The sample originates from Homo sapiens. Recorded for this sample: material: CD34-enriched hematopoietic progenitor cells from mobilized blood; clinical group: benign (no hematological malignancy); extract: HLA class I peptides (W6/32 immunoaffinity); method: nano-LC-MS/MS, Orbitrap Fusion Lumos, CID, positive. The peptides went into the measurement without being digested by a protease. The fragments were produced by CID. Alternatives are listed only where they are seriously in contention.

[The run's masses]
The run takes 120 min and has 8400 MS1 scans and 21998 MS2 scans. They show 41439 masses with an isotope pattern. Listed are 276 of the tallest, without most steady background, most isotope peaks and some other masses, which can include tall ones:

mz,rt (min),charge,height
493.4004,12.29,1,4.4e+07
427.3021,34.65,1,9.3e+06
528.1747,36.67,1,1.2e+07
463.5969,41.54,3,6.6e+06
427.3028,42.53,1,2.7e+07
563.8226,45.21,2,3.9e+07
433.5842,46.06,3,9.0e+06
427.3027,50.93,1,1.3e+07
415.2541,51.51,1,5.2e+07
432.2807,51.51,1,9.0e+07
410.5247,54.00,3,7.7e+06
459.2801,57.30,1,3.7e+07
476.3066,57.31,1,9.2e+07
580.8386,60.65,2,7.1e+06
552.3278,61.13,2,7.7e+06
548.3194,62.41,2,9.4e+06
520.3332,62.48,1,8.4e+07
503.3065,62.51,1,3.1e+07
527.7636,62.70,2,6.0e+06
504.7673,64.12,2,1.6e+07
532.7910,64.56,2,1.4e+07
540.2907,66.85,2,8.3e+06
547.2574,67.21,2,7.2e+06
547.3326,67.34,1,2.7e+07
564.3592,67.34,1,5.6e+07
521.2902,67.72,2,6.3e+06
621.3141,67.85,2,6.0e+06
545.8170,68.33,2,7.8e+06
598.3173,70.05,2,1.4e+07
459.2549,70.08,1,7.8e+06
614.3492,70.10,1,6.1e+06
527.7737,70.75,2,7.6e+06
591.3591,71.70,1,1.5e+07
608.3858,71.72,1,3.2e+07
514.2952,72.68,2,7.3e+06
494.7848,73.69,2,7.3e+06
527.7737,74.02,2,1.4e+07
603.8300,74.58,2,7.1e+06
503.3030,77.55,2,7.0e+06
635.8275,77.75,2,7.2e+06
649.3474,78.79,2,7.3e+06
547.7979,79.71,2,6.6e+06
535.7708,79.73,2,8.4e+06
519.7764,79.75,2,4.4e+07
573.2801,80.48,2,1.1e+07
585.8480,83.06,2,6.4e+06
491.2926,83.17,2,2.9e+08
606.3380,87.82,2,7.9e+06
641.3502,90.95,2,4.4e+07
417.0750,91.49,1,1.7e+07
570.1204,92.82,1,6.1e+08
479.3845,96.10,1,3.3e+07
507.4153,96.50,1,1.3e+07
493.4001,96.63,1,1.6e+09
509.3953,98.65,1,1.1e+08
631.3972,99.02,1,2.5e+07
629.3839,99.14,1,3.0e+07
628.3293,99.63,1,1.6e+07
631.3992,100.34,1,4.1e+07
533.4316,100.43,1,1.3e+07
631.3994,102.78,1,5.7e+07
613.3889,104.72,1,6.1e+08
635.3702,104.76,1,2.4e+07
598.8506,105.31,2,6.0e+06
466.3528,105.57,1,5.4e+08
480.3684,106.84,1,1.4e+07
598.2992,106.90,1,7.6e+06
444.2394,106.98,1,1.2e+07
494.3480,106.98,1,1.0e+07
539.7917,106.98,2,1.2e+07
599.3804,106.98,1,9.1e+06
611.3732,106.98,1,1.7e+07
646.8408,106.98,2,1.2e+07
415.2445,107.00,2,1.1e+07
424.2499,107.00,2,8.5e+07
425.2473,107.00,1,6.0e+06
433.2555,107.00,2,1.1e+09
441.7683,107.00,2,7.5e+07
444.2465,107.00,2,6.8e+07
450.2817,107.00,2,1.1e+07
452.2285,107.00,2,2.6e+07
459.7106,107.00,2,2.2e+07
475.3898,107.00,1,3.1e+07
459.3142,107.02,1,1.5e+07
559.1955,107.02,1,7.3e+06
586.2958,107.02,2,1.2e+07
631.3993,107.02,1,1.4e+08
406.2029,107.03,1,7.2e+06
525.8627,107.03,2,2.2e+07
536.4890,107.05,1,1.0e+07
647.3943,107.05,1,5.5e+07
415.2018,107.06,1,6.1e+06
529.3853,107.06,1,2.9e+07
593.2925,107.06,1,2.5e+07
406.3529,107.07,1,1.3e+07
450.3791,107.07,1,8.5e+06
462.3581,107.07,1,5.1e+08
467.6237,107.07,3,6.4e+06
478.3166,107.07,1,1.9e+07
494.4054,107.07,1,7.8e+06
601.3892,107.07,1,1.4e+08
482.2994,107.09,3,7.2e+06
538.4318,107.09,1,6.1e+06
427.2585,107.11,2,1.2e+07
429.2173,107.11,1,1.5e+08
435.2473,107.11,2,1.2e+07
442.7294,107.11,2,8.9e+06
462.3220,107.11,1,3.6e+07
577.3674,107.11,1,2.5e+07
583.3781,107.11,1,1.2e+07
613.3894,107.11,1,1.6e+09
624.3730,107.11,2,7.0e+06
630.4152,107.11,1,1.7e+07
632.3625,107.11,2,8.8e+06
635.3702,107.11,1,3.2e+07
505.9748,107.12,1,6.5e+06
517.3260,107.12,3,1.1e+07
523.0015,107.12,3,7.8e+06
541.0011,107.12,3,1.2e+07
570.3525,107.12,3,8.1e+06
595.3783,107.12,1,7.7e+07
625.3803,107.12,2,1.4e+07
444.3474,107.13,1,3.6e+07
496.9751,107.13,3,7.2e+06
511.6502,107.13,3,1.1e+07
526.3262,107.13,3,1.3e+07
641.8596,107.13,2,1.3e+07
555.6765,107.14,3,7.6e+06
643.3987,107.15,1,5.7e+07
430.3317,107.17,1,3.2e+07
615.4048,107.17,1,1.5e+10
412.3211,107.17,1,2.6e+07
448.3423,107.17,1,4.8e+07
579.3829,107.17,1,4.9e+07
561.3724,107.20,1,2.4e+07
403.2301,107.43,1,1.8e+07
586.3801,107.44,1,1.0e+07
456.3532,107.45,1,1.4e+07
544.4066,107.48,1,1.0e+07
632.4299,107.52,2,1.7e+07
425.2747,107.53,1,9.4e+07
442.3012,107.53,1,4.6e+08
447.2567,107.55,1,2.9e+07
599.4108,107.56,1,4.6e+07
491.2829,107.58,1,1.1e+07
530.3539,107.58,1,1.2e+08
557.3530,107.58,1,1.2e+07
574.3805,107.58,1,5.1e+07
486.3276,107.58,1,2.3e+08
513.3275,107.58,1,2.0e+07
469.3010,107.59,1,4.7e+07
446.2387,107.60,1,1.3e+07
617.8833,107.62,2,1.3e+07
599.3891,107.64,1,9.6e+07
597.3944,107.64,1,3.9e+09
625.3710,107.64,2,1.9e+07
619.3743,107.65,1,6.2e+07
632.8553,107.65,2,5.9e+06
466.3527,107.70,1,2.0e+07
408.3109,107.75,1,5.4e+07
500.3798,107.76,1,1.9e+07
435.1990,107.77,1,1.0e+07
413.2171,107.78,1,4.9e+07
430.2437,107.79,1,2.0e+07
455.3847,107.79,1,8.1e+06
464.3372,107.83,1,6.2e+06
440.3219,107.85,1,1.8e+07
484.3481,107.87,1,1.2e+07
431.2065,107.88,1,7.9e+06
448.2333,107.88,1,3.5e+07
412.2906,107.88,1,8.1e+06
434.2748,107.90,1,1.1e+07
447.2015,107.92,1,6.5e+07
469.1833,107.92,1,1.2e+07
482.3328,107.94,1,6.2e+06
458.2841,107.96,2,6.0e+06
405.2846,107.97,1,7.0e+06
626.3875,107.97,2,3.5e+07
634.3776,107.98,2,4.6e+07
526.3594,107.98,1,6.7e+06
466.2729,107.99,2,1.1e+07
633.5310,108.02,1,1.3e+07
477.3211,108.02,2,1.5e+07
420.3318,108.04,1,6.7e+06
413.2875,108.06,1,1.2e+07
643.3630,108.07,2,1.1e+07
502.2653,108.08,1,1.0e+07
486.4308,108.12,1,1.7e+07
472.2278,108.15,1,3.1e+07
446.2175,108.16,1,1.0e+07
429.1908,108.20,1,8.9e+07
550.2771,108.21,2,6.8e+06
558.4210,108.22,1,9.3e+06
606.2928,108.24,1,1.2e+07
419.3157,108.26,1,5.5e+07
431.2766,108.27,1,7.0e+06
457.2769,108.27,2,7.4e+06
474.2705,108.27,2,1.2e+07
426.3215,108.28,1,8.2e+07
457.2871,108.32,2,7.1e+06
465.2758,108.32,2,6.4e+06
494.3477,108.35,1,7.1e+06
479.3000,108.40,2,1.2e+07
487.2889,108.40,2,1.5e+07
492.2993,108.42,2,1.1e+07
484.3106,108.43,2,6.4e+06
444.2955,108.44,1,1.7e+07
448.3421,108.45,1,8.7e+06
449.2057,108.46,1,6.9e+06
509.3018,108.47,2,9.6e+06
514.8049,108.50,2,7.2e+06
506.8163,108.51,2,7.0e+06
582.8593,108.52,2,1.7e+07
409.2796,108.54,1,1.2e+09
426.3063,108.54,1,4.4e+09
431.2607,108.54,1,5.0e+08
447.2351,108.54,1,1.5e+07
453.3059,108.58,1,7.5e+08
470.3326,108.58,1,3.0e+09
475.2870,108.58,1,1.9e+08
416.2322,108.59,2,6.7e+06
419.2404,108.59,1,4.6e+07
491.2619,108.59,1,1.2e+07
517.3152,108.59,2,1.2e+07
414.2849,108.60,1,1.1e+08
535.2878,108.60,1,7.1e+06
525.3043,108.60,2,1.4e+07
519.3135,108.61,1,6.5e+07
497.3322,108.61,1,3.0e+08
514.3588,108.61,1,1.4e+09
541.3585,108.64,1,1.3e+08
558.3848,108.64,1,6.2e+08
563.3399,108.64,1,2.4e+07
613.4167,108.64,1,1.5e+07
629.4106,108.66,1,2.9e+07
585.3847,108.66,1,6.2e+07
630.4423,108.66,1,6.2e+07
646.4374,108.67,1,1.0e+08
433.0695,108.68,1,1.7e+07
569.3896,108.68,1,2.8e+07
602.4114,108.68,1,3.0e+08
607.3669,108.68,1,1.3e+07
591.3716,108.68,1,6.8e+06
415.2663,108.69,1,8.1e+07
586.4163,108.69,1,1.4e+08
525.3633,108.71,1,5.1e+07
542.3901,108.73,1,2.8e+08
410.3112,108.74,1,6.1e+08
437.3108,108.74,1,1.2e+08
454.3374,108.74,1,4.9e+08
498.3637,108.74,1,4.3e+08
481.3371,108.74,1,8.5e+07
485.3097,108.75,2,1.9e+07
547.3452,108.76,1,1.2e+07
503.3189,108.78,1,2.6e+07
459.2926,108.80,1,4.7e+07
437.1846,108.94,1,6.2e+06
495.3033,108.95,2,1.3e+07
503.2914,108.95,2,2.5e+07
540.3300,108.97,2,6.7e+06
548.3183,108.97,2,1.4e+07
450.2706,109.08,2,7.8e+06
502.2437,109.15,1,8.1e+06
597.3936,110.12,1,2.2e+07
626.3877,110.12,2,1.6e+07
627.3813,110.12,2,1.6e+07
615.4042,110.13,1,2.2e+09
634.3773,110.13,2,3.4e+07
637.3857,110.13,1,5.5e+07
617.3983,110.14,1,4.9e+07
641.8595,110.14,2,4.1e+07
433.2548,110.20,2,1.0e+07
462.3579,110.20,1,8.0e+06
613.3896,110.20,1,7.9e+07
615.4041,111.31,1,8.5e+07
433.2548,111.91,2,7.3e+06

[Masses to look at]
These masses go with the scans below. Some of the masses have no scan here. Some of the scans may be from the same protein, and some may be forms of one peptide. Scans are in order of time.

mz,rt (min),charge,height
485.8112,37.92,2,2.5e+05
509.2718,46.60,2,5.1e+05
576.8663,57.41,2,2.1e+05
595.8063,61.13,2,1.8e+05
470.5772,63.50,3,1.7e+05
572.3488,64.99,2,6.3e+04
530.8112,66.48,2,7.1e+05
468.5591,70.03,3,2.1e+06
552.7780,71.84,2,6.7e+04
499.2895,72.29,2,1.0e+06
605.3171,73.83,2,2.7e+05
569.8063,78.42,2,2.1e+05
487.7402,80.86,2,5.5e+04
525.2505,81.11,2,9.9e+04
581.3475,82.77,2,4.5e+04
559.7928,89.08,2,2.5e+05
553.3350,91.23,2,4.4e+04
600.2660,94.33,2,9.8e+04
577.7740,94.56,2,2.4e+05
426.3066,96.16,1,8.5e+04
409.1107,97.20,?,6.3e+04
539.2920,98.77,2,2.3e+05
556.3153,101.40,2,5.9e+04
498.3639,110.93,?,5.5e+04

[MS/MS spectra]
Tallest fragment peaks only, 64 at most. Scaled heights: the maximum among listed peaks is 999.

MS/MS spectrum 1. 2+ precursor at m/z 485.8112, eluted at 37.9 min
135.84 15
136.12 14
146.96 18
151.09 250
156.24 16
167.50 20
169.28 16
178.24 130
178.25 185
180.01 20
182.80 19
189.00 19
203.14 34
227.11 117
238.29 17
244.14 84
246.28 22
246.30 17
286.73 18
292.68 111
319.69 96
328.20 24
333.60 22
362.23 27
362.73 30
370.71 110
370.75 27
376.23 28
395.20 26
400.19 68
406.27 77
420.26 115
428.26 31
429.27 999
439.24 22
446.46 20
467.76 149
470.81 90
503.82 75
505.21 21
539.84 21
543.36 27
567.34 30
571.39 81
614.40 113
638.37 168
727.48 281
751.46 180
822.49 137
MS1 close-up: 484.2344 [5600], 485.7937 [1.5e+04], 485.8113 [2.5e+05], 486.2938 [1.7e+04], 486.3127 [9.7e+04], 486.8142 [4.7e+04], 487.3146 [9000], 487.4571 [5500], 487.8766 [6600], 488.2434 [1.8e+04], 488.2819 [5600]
Call: SRIARALAL
Confidence: 99%
Ion assignments: y(2) 203.14, b(2)-NH3 227.11, b(2) 244.14, b(5)++ 292.68, b(6)-NH3++ 319.69, b(6)++ 328.20, b(7)-NH3++ 376.23, b(8)++ 420.26, b(4) 428.26, y(5) 543.36, b(5)-NH3 567.34, y(6) 614.40, b(6)-NH3 638.37, y(7) 727.48, b(7)-NH3 751.46, b(8)-NH3 822.49

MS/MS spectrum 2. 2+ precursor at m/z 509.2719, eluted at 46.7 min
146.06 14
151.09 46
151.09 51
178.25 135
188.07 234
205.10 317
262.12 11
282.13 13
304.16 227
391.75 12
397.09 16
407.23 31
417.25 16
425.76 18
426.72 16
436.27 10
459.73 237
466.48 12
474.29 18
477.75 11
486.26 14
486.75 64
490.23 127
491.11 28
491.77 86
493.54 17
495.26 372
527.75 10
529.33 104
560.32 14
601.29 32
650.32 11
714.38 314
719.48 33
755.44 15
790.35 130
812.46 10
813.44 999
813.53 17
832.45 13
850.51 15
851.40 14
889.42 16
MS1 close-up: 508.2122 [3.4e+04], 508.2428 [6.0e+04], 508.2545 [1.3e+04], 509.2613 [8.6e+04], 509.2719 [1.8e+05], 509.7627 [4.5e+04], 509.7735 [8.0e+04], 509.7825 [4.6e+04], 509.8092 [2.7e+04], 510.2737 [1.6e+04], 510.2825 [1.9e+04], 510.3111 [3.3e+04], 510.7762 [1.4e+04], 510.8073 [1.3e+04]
Call: NASQSLLVW
Confidence: 90%
Ion assignments: y(1) 205.10, y(2) 304.16, y(3) 417.25, b(6) 601.29, b(7) 714.38, b(8) 813.44, y(7) 832.45

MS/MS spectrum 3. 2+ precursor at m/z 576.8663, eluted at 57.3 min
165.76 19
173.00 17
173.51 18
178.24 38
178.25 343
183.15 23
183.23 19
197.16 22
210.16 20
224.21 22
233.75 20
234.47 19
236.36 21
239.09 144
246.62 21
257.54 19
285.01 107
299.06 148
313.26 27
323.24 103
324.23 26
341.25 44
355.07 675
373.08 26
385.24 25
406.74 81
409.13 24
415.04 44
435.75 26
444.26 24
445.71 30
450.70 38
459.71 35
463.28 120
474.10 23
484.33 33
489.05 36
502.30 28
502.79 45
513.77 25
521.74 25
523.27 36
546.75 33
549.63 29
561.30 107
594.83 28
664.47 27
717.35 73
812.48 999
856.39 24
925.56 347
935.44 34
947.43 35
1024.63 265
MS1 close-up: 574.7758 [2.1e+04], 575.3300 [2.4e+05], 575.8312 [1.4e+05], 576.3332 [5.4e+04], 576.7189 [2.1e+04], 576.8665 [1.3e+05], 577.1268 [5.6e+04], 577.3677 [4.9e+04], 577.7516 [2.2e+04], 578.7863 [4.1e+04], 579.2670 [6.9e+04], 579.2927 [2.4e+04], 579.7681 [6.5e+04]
Call: KVLPIIQRW
Confidence: 99%
Ion assignments: b(2)-H2O 210.16, a(3) 313.26, b(3)-H2O 323.24, b(3)-NH3 324.23, b(3) 341.25, y(6)++ 406.74, y(7)++ 463.28, b(6) 664.47, y(6) 812.48, y(7) 925.56, y(8) 1024.63

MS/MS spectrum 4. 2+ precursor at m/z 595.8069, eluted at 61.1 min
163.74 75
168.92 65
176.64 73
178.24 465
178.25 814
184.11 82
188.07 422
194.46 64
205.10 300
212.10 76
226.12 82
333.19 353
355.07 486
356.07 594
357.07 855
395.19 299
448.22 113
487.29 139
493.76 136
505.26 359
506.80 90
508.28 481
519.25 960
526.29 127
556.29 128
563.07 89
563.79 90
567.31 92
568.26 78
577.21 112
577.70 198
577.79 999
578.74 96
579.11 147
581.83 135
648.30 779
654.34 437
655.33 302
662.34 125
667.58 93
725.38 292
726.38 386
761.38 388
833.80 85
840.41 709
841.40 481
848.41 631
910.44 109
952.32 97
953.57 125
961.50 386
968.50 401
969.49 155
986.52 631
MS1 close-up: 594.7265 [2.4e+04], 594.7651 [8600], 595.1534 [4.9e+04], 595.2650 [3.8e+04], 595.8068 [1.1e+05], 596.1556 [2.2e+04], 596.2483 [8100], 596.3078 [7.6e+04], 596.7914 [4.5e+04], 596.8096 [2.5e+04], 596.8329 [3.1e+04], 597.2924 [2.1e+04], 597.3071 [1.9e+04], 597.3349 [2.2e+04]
Call: QTLSLEADKW
Confidence: 99%
Ion assignments: y(1) 205.10, b(2)-H2O 212.10, y(2) 333.19, y(3) 448.22, b(9)++ 493.76, y(4) 519.25, b(5)-NH3 526.29, y(5) 648.30, b(6)-H2O 654.34, b(6)-NH3 655.33, b(7)-H2O 725.38, y(6) 761.38, b(8)-H2O 840.41, y(7) 848.41, y(8) 961.50, b(9)-H2O 968.50, b(9)-NH3 969.49, b(9) 986.52

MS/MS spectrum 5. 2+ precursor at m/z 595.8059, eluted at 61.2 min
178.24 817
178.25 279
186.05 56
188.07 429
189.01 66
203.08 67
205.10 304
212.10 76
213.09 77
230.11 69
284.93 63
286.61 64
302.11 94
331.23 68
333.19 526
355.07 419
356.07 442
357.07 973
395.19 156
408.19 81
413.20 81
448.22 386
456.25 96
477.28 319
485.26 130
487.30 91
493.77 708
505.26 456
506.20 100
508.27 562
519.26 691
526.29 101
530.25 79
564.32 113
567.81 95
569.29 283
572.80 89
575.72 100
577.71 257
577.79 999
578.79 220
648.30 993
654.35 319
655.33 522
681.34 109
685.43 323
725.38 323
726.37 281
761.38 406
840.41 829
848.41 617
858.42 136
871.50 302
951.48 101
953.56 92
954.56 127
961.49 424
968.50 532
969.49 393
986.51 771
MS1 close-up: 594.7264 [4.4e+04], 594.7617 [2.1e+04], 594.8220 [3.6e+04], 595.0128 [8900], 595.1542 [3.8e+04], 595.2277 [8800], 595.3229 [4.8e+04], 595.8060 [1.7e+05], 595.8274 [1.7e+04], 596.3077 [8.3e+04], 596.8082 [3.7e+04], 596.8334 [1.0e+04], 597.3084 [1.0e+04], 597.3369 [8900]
Same precursor as scan 4 and at about the same time. Shared peaks include that scan's y(1), y(2), y(3), y(4), y(5), y(6), y(7) and y(8).
Call: QTLSLEADKW
Confidence: 99%
Ion assignments: y(1) 205.10, b(2)-H2O 212.10, b(2)-NH3 213.09, b(2) 230.11, y(2) 333.19, b(4)-NH3 413.20, y(3) 448.22, b(9)++ 493.77, y(4) 519.26, b(5)-NH3 526.29, y(5) 648.30, b(6)-H2O 654.35, b(6)-NH3 655.33, b(7)-H2O 725.38, b(7)-NH3 726.37, y(6) 761.38, b(8)-H2O 840.41, y(7) 848.41, b(8) 858.42, y(8) 961.49, b(9)-H2O 968.50, b(9)-NH3 969.49, b(9) 986.51

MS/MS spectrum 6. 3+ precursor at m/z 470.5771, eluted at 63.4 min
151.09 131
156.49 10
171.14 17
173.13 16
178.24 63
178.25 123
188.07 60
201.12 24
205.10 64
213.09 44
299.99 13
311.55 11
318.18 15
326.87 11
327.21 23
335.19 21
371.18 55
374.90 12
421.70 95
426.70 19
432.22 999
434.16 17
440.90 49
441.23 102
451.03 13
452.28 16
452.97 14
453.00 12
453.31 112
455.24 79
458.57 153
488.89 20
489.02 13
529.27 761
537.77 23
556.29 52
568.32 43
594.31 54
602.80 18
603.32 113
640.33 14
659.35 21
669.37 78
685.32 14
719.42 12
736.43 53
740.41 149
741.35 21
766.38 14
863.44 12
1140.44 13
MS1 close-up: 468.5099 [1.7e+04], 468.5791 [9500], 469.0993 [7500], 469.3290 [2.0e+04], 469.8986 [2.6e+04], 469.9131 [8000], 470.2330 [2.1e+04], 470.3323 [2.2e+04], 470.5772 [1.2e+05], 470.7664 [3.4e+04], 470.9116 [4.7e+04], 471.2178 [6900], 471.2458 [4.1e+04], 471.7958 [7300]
Call: RGISDPDTLHIW
Confidence: 99%
Ion assignments: internal IS-CO 173.13, internal IS 201.12, y(1) 205.10, internal DP 213.09, y(2) 318.18, b(3) 327.21, y(5)++ 335.19, b(7)++ 371.18, b(8)++ 421.70, y(7)-H2O++ 432.22, y(7)++ 441.23, y(3) 455.24, b(5) 529.27, b(10)-H2O++ 537.77, y(4) 568.32, b(11)-H2O++ 594.31, b(11)++ 603.32, y(5) 669.37, b(7) 741.35, y(6)-H2O 766.38, y(7)-H2O 863.44

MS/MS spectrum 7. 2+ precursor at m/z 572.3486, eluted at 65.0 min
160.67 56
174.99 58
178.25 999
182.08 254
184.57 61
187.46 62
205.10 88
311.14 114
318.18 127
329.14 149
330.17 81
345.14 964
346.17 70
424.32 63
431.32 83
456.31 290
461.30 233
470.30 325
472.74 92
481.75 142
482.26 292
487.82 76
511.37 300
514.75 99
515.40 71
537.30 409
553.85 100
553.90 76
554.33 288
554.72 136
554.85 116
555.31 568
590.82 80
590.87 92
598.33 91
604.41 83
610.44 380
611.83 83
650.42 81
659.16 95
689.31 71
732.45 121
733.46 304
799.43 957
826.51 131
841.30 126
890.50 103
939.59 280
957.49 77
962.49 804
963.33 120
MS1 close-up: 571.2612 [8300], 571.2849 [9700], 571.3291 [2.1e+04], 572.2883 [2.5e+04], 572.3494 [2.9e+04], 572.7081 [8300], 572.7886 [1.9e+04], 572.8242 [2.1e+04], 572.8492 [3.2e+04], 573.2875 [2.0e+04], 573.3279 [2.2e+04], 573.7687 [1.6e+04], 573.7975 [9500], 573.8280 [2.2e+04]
Call: RLKLVSELW
Confidence: 99%
Ion assignments: y(1) 205.10, y(2) 318.18, b(8)-H2O++ 461.30, b(8)++ 470.30, b(4) 511.37, b(5) 610.44, b(7) 826.51, b(8) 939.59

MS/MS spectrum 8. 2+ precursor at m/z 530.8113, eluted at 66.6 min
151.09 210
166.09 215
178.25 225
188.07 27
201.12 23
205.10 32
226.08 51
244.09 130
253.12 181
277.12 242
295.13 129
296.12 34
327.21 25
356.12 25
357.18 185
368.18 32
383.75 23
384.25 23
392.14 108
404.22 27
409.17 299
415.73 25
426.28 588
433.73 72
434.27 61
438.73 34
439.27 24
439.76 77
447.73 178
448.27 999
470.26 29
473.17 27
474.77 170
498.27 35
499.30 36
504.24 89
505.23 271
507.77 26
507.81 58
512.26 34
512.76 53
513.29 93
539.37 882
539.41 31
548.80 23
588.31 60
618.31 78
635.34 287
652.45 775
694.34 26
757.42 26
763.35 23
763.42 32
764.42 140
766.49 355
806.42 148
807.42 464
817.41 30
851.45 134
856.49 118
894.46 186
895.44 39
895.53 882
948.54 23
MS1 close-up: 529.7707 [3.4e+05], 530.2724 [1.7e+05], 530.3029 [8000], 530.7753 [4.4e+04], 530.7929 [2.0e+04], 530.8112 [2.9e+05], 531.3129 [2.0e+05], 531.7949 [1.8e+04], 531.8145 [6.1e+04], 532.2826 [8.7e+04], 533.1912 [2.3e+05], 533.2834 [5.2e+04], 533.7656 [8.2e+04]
Call: RVAVILNEF
Confidence: 99%
Ion assignments: y(1) 166.09, internal NE-H2O 226.08, internal NE 244.09, y(2)-H2O 277.12, y(2) 295.13, b(3) 327.21, internal LNE 357.18, b(7)++ 383.75, y(3)-NH3 392.14, y(3) 409.17, b(4) 426.28, b(8)-H2O++ 439.27, b(8)-NH3++ 439.76, b(8)++ 448.27, internal ILNE 470.26, y(4)-H2O 504.24, y(4)-NH3 505.23, b(5) 539.37, y(5)-NH3 618.31, y(5) 635.34, b(6) 652.45, b(7) 766.49, b(8) 895.53

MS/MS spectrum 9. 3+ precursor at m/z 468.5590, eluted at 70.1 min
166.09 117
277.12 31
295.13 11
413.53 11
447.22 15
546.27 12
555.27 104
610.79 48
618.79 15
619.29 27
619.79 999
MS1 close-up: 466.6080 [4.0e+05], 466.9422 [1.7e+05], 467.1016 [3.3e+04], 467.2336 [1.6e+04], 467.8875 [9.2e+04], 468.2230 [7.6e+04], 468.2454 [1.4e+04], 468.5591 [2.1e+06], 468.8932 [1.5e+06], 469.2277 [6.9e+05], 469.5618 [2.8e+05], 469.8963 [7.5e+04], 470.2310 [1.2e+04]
Call: KTKDWWTYEF
Confidence: 60%
Ion assignments: y(1) 166.09, y(2)-H2O 277.12, y(2) 295.13, b(8)-H2O++ 546.27, b(8)++ 555.27, b(9)-H2O++ 610.79, b(9)++ 619.79

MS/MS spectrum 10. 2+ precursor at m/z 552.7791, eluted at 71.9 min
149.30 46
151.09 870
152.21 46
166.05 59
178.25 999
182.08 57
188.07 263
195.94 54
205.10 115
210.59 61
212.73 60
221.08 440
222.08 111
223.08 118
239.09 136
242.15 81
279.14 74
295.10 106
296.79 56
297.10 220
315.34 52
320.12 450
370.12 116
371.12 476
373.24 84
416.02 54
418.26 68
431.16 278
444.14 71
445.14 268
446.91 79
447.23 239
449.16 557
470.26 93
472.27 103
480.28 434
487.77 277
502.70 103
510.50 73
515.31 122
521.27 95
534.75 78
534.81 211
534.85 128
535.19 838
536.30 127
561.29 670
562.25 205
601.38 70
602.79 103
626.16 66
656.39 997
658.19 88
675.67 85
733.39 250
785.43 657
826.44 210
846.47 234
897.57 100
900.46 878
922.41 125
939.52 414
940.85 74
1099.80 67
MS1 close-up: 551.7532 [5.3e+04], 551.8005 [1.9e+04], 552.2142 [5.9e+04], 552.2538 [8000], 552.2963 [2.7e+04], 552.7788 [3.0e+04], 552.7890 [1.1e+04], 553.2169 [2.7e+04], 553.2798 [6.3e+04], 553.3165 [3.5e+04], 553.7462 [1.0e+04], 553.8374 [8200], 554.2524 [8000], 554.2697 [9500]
Call: RAMLAIEDW
Confidence: 99%
Ion assignments: y(1) 205.10, y(2) 320.12, y(3)-H2O 431.16, y(3) 449.16, b(4) 472.27, y(4) 562.25, b(6) 656.39, b(7) 785.43, b(8) 900.46

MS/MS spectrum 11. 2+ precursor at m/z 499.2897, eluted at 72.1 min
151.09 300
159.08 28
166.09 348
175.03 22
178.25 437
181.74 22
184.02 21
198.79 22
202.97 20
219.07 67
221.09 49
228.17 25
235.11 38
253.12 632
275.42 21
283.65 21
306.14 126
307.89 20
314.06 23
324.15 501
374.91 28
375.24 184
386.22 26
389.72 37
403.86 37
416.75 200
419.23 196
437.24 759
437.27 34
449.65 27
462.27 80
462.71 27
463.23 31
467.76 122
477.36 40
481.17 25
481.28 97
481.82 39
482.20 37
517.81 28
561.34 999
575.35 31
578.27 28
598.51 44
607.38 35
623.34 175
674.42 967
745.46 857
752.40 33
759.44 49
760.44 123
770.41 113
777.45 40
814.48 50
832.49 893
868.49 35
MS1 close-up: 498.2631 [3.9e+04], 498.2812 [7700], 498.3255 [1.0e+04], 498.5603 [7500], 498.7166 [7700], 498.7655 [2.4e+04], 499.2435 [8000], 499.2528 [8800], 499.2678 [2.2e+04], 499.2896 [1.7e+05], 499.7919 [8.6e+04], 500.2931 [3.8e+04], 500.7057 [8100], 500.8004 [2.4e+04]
Call: KVFSVIASF
Confidence: 99%
Ion assignments: internal AS 159.08, y(1) 166.09, b(2) 228.17, y(2)-H2O 235.11, y(2) 253.12, y(3)-H2O 306.14, y(3) 324.15, b(3) 375.24, b(8)++ 416.75, y(4)-H2O 419.23, y(4) 437.24, b(4) 462.27, b(5) 561.34, y(6) 623.34, b(6) 674.42, b(7) 745.46, y(7)-H2O 752.40, y(7) 770.41, b(8)-H2O 814.48, b(8) 832.49

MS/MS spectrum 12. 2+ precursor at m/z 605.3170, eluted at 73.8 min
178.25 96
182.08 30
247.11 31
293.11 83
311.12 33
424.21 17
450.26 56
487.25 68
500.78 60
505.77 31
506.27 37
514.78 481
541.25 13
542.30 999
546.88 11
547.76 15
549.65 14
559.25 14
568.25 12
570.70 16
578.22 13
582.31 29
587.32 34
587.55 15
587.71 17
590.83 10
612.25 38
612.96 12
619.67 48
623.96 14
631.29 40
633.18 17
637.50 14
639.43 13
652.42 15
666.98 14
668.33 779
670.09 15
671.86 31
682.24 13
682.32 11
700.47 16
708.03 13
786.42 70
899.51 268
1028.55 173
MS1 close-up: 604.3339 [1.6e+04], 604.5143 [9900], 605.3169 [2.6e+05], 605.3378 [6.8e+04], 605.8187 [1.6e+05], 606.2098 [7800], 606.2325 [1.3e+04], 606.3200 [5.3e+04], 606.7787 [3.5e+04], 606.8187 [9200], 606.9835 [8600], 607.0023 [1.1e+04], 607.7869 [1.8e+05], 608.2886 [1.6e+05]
Call: RSQGIPFLEY
Confidence: 90%
Ion assignments: y(1) 182.08, y(2)-H2O 293.11, y(2) 311.12, y(3) 424.21, b(8)++ 450.26, internal PFLE 487.25, b(9)-H2O++ 505.77, b(9)-NH3++ 506.27, b(9)++ 514.78, b(5) 542.30, y(5) 668.33, b(7) 786.42, b(8) 899.51, b(9) 1028.55

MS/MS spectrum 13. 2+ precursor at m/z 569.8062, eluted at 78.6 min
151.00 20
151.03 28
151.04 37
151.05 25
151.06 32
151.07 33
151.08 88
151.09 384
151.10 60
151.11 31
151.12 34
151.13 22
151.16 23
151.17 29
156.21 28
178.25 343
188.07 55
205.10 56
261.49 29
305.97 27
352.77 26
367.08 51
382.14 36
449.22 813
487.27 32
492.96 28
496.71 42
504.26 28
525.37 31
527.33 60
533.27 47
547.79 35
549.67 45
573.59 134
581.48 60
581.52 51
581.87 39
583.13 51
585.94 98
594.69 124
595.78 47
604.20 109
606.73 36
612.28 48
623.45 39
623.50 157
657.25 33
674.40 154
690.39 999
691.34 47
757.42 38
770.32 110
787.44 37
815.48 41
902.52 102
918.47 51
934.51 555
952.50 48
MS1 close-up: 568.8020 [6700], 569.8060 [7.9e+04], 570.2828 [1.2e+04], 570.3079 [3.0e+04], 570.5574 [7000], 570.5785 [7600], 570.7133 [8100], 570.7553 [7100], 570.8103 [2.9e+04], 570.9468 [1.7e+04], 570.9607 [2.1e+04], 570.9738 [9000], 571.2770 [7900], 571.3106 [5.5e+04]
Call: SVARIYPFW
Confidence: 99%
Ion assignments: y(1) 205.10, y(3) 449.22, b(5) 527.33, y(4) 612.28, b(6) 690.39, b(7) 787.44, b(8) 934.51, y(7) 952.50

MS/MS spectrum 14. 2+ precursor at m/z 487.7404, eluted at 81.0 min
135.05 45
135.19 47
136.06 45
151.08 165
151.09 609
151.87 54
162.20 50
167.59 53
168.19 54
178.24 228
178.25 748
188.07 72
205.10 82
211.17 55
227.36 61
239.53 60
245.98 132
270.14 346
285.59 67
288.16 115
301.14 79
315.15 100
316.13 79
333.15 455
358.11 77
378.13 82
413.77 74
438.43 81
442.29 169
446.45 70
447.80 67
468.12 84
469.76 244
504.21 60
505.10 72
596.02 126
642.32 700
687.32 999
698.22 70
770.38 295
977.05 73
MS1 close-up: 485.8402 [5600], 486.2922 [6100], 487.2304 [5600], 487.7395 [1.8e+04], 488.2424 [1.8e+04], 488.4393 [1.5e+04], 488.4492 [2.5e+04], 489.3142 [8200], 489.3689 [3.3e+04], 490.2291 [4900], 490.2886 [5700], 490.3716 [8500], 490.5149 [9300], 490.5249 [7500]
Call: TSVPAWQW
Confidence: 65%
Ion assignments: y(1) 205.10, b(3)-H2O 270.14, b(3) 288.16, y(2)-H2O 315.15, y(2)-NH3 316.13, y(2) 333.15, b(6) 642.32, y(5) 687.32, b(7) 770.38

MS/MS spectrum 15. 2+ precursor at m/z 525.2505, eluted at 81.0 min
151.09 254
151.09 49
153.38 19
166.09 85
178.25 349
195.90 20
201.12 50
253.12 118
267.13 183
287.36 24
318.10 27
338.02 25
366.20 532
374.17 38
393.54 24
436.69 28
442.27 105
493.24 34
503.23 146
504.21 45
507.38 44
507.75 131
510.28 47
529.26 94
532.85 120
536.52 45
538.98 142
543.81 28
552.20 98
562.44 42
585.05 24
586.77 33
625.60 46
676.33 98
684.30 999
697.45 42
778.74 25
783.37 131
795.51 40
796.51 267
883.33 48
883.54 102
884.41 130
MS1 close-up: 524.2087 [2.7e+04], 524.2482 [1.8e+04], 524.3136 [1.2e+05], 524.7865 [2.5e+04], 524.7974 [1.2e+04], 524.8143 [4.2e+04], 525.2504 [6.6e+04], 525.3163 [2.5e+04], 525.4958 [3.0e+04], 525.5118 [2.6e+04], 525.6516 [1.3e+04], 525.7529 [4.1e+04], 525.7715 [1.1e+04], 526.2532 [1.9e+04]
Call: SSAQFYVTF
Confidence: 99%
Ion assignments: y(1) 166.09, internal VT 201.12, y(2) 267.13, y(3) 366.20, b(4) 374.17, b(5)-H2O 503.23, b(5)-NH3 504.21, y(4) 529.26, y(5) 676.33, b(6) 684.30, b(7) 783.37, b(8) 884.41

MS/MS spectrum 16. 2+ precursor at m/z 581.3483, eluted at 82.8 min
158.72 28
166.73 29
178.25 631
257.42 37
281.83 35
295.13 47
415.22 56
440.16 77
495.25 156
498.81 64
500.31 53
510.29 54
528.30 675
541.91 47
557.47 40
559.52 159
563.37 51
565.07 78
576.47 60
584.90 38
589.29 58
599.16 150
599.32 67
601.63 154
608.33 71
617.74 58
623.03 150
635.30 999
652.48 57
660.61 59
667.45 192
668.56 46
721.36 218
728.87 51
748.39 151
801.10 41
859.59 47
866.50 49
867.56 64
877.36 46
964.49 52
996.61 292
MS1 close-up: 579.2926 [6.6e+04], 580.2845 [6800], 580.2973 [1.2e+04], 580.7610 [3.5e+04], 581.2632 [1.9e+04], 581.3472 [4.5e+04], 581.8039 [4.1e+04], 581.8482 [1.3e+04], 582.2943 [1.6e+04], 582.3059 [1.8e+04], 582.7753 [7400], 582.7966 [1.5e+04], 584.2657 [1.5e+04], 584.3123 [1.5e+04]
Call: KVLNVISLEF
Confidence: 90%
Ion assignments: y(2) 295.13, y(4) 495.25, b(9)++ 498.81, y(5) 608.33, b(6) 667.45, b(8) 867.56, b(9) 996.61

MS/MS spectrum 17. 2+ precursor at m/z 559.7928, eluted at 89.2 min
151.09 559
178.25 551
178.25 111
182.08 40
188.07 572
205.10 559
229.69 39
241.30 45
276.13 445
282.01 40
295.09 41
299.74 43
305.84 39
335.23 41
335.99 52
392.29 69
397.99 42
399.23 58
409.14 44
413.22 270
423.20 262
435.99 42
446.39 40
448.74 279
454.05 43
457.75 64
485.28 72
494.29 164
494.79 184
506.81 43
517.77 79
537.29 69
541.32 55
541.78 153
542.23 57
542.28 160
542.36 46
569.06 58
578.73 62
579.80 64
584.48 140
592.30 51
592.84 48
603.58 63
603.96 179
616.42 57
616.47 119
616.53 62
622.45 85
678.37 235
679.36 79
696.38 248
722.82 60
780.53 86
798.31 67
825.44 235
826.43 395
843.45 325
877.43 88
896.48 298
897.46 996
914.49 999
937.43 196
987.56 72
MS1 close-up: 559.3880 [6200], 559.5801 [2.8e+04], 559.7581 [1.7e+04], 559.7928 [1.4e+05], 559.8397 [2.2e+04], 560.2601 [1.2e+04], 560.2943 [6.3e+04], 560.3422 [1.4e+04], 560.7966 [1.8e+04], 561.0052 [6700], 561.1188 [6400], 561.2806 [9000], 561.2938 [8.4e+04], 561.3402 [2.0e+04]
Call: QIFHGLFAW
Confidence: 99%
Ion assignments: y(1) 205.10, y(2) 276.13, b(7)-H2O++ 413.22, y(3) 423.20, b(8)-H2O++ 448.74, b(8)++ 457.75, b(6)-H2O 678.37, b(6)-NH3 679.36, b(6) 696.38, b(7)-H2O 825.44, b(7)-NH3 826.43, b(7) 843.45, y(7) 877.43, b(8)-H2O 896.48, b(8)-NH3 897.46, b(8) 914.49

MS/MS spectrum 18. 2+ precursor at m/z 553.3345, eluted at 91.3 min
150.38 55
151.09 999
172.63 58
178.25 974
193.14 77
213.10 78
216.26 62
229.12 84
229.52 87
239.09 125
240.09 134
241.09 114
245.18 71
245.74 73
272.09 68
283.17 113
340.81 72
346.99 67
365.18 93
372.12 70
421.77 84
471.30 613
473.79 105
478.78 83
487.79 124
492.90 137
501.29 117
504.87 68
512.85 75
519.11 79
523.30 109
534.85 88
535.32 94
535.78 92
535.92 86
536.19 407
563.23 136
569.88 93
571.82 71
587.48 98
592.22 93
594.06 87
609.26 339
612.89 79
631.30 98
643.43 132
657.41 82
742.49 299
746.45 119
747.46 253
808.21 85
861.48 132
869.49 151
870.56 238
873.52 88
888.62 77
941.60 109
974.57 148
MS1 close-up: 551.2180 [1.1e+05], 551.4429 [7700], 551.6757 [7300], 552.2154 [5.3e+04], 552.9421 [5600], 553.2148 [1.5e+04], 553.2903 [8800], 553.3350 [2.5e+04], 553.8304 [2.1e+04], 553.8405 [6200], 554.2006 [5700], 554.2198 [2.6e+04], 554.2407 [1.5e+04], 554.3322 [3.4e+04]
Call: YSLRIIDLI
Confidence: 90%
Ion assignments: y(2) 245.18, b(8)-H2O++ 478.78, b(8)++ 487.79, b(6) 746.45, b(7) 861.48, b(8) 974.57
Looks chimeric with: RLFLLVQAF, charge 2, m/z 553.84; its peaks: y(3) 365.18, b(5) 643.43, b(6) 742.49, b(8) 941.60

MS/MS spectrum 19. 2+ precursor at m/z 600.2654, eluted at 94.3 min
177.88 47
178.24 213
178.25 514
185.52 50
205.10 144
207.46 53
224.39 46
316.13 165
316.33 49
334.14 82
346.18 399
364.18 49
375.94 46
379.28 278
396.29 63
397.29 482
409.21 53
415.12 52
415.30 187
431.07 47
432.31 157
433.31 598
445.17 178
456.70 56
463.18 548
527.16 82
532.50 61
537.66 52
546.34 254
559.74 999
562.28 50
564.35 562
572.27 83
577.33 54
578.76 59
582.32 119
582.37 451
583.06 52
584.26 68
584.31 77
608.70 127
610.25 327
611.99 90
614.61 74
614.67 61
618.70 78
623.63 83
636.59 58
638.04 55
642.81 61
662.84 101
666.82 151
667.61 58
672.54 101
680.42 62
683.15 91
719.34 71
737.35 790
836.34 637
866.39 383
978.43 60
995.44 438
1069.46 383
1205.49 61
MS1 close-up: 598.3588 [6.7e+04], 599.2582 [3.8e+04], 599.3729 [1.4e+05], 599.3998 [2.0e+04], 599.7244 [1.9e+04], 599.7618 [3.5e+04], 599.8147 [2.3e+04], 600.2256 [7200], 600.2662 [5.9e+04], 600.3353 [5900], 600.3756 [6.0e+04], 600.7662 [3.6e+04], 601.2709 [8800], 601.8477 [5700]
Call: YSLPEFEEW
Confidence: 99%
Ion assignments: y(1) 205.10, y(2)-H2O 316.13, y(2) 334.14, b(3)-H2O 346.18, b(3) 364.18, y(3)-H2O 445.17, y(3) 463.18, b(5)-H2O 572.27, y(4) 610.25, b(6)-H2O 719.34, b(6) 737.35, y(6) 836.34, b(7) 866.39, b(8) 995.44

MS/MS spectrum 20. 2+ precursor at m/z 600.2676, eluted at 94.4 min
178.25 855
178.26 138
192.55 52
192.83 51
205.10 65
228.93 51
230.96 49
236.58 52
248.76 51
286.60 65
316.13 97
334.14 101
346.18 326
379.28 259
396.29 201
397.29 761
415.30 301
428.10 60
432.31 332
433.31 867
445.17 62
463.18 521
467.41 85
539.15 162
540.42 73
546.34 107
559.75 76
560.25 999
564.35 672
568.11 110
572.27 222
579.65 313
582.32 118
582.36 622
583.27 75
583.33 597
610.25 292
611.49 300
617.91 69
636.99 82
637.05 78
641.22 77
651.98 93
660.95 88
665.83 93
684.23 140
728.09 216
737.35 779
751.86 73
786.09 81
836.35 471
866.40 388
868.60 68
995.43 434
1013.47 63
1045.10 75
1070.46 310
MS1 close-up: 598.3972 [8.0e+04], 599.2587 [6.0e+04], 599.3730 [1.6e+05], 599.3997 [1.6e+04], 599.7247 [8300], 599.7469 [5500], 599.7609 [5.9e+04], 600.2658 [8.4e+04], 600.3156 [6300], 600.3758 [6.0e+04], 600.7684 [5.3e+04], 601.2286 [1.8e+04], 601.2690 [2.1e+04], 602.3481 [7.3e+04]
The same precursor as scan 19 and at about the same time. Recurring here: scan 19's b(6), b(7), b(8), y(1), y(2), y(3), y(4) and y(6).
Call: YSLPEFEEW
Confidence: 99%
Ion assignments: y(1) 205.10, y(2)-H2O 316.13, y(2) 334.14, b(3)-H2O 346.18, y(3)-H2O 445.17, y(3) 463.18, b(5)-H2O 572.27, y(4) 610.25, b(6) 737.35, y(6) 836.35, b(7) 866.40, b(8) 995.43

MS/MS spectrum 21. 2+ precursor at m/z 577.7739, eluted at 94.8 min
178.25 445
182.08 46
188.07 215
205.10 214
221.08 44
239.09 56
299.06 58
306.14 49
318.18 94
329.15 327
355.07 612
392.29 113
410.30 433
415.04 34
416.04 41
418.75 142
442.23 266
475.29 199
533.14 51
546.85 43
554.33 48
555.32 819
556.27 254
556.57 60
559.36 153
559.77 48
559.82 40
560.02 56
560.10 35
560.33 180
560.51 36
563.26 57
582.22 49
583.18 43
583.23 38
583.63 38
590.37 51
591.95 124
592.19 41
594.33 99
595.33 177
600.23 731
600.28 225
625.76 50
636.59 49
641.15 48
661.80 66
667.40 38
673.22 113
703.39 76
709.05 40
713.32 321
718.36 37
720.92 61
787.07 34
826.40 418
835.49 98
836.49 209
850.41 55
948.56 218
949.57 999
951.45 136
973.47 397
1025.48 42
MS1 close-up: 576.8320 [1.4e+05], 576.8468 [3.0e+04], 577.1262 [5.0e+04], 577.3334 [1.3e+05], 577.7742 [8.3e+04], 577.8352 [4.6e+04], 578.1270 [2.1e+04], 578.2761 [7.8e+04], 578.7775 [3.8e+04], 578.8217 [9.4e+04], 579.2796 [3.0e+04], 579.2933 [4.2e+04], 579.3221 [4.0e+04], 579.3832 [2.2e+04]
Call: YSEGYLLFY
Confidence: 99%
Ion assignments: y(1) 182.08, y(2) 329.15, y(3) 442.23, y(4) 555.32, b(5)-H2O 582.22, b(5) 600.23, b(6) 713.32, b(7) 826.40, b(8) 973.47

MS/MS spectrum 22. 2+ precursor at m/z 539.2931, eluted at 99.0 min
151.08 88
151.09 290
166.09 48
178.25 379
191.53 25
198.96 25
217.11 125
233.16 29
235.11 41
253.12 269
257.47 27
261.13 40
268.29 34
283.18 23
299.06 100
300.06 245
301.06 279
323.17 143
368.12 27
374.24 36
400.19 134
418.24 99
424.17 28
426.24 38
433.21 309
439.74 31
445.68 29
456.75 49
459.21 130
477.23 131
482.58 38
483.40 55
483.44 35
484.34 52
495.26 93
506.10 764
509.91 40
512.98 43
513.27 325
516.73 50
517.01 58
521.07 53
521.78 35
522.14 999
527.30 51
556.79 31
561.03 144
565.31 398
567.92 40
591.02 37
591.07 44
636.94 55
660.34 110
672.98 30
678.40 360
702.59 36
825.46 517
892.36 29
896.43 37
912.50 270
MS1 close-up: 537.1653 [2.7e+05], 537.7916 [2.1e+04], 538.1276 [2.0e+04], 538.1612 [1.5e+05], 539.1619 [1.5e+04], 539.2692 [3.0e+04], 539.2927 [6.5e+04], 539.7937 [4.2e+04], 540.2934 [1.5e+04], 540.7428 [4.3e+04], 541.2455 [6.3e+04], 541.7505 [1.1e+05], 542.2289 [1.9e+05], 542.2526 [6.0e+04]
Call: KAFAFLFSF
Confidence: 99%
Ion assignments: y(1) 166.09, y(2)-H2O 235.11, y(2) 253.12, y(3) 400.19, b(4) 418.24, b(8)++ 456.75, y(4)-H2O 495.26, y(4) 513.27, b(5) 565.31, y(5) 660.34, b(6) 678.40, b(7) 825.46, b(8) 912.50

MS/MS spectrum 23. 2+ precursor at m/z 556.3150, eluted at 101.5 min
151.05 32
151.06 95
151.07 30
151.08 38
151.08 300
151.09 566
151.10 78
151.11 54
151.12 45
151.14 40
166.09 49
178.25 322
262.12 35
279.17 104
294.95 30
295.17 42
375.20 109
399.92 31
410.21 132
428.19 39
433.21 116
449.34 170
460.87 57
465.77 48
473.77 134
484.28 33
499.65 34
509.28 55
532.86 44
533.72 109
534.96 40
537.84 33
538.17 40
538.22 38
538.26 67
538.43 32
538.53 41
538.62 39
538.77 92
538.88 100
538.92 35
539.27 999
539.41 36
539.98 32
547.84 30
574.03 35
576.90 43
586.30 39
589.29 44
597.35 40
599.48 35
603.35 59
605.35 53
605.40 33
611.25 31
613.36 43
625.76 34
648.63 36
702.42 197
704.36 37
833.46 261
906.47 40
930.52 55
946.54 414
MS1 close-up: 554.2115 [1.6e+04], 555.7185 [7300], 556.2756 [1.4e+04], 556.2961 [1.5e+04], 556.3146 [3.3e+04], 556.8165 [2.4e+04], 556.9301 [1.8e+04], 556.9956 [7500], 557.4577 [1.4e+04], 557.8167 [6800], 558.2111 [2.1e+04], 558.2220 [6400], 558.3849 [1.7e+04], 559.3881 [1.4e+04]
Call: KVFDLVMLF
Confidence: 99%
Ion assignments: y(1) 166.09, y(2) 279.17, y(3) 410.21, b(8)++ 473.77, y(4) 509.28, b(5) 603.35, b(6) 702.42, b(7) 833.46, b(8) 946.54

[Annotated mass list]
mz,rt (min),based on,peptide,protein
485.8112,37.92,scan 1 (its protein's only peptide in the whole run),SRIARALAL,CCN1 (rests on one peptide)
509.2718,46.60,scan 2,NASQSLLVW,EHBP1
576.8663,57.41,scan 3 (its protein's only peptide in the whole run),KVLPIIQRW,SETD2 (rests on one peptide)
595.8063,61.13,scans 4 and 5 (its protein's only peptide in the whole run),QTLSLEADKW,JAK3 (rests on one peptide)
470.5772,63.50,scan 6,RGISDPDTLHIW,PLXND1
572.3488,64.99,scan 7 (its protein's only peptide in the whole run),RLKLVSELW,HARS1 (rests on one peptide)
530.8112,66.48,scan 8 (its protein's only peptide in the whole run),RVAVILNEF,ZNG1A (or a close relative) (rests on one peptide)
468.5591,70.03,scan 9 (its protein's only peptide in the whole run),KTKDWWTYEF (uncertain),"OS9, if the peptide is right (rests on one peptide)"
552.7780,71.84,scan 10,RAMLAIEDW,EHBP1 (or a close relative)
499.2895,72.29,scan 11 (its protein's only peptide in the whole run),KVFSVIASF,IREB2 (rests on one peptide)
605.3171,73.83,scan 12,RSQGIPFLEY,PLXND1
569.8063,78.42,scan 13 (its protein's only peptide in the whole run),SVARIYPFW,TTC38 (rests on one peptide)
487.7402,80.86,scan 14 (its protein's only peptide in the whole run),TSVPAWQW (uncertain),"SKIC3, if the peptide is right (rests on one peptide)"
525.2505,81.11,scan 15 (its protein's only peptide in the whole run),SSAQFYVTF,SYPL1 (rests on one peptide)
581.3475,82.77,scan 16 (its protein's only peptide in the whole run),KVLNVISLEF,KDM7A (or a close relative) (rests on one peptide)
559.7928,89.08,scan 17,QIFHGLFAW,FANCD2
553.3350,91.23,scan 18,YSLRIIDLI,KNTC1
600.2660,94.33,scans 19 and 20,YSLPEFEEW,TOP2A
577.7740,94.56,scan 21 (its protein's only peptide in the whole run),YSEGYLLFY,USP51 (rests on one peptide)
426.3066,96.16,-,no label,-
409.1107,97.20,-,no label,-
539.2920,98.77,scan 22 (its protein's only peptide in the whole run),KAFAFLFSF,ZNF490 (rests on one peptide)
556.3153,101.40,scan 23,KVFDLVMLF,FANCD2
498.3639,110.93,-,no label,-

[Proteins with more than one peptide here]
- Scans 2 and 10: 2 peptides of EH domain-binding protein 1 (EHBP1, Q8NDI1). These scans cover residues 444-452 and 1157-1165 of its 1231 residues. 1 of the peptides could also come from a close relative.
- Scans 6 and 12: 2 peptides of Plexin-D1 (PLXND1, Q9Y4D7). These scans cover residues 1342-1351 and 1751-1762 of its 1925 residues.
- Scans 17 and 23: 2 peptides of Fanconi anemia group D2 protein (FANCD2, Q9BXW9). These scans cover residues 378-386 and 1067-1075 of its 1451 residues.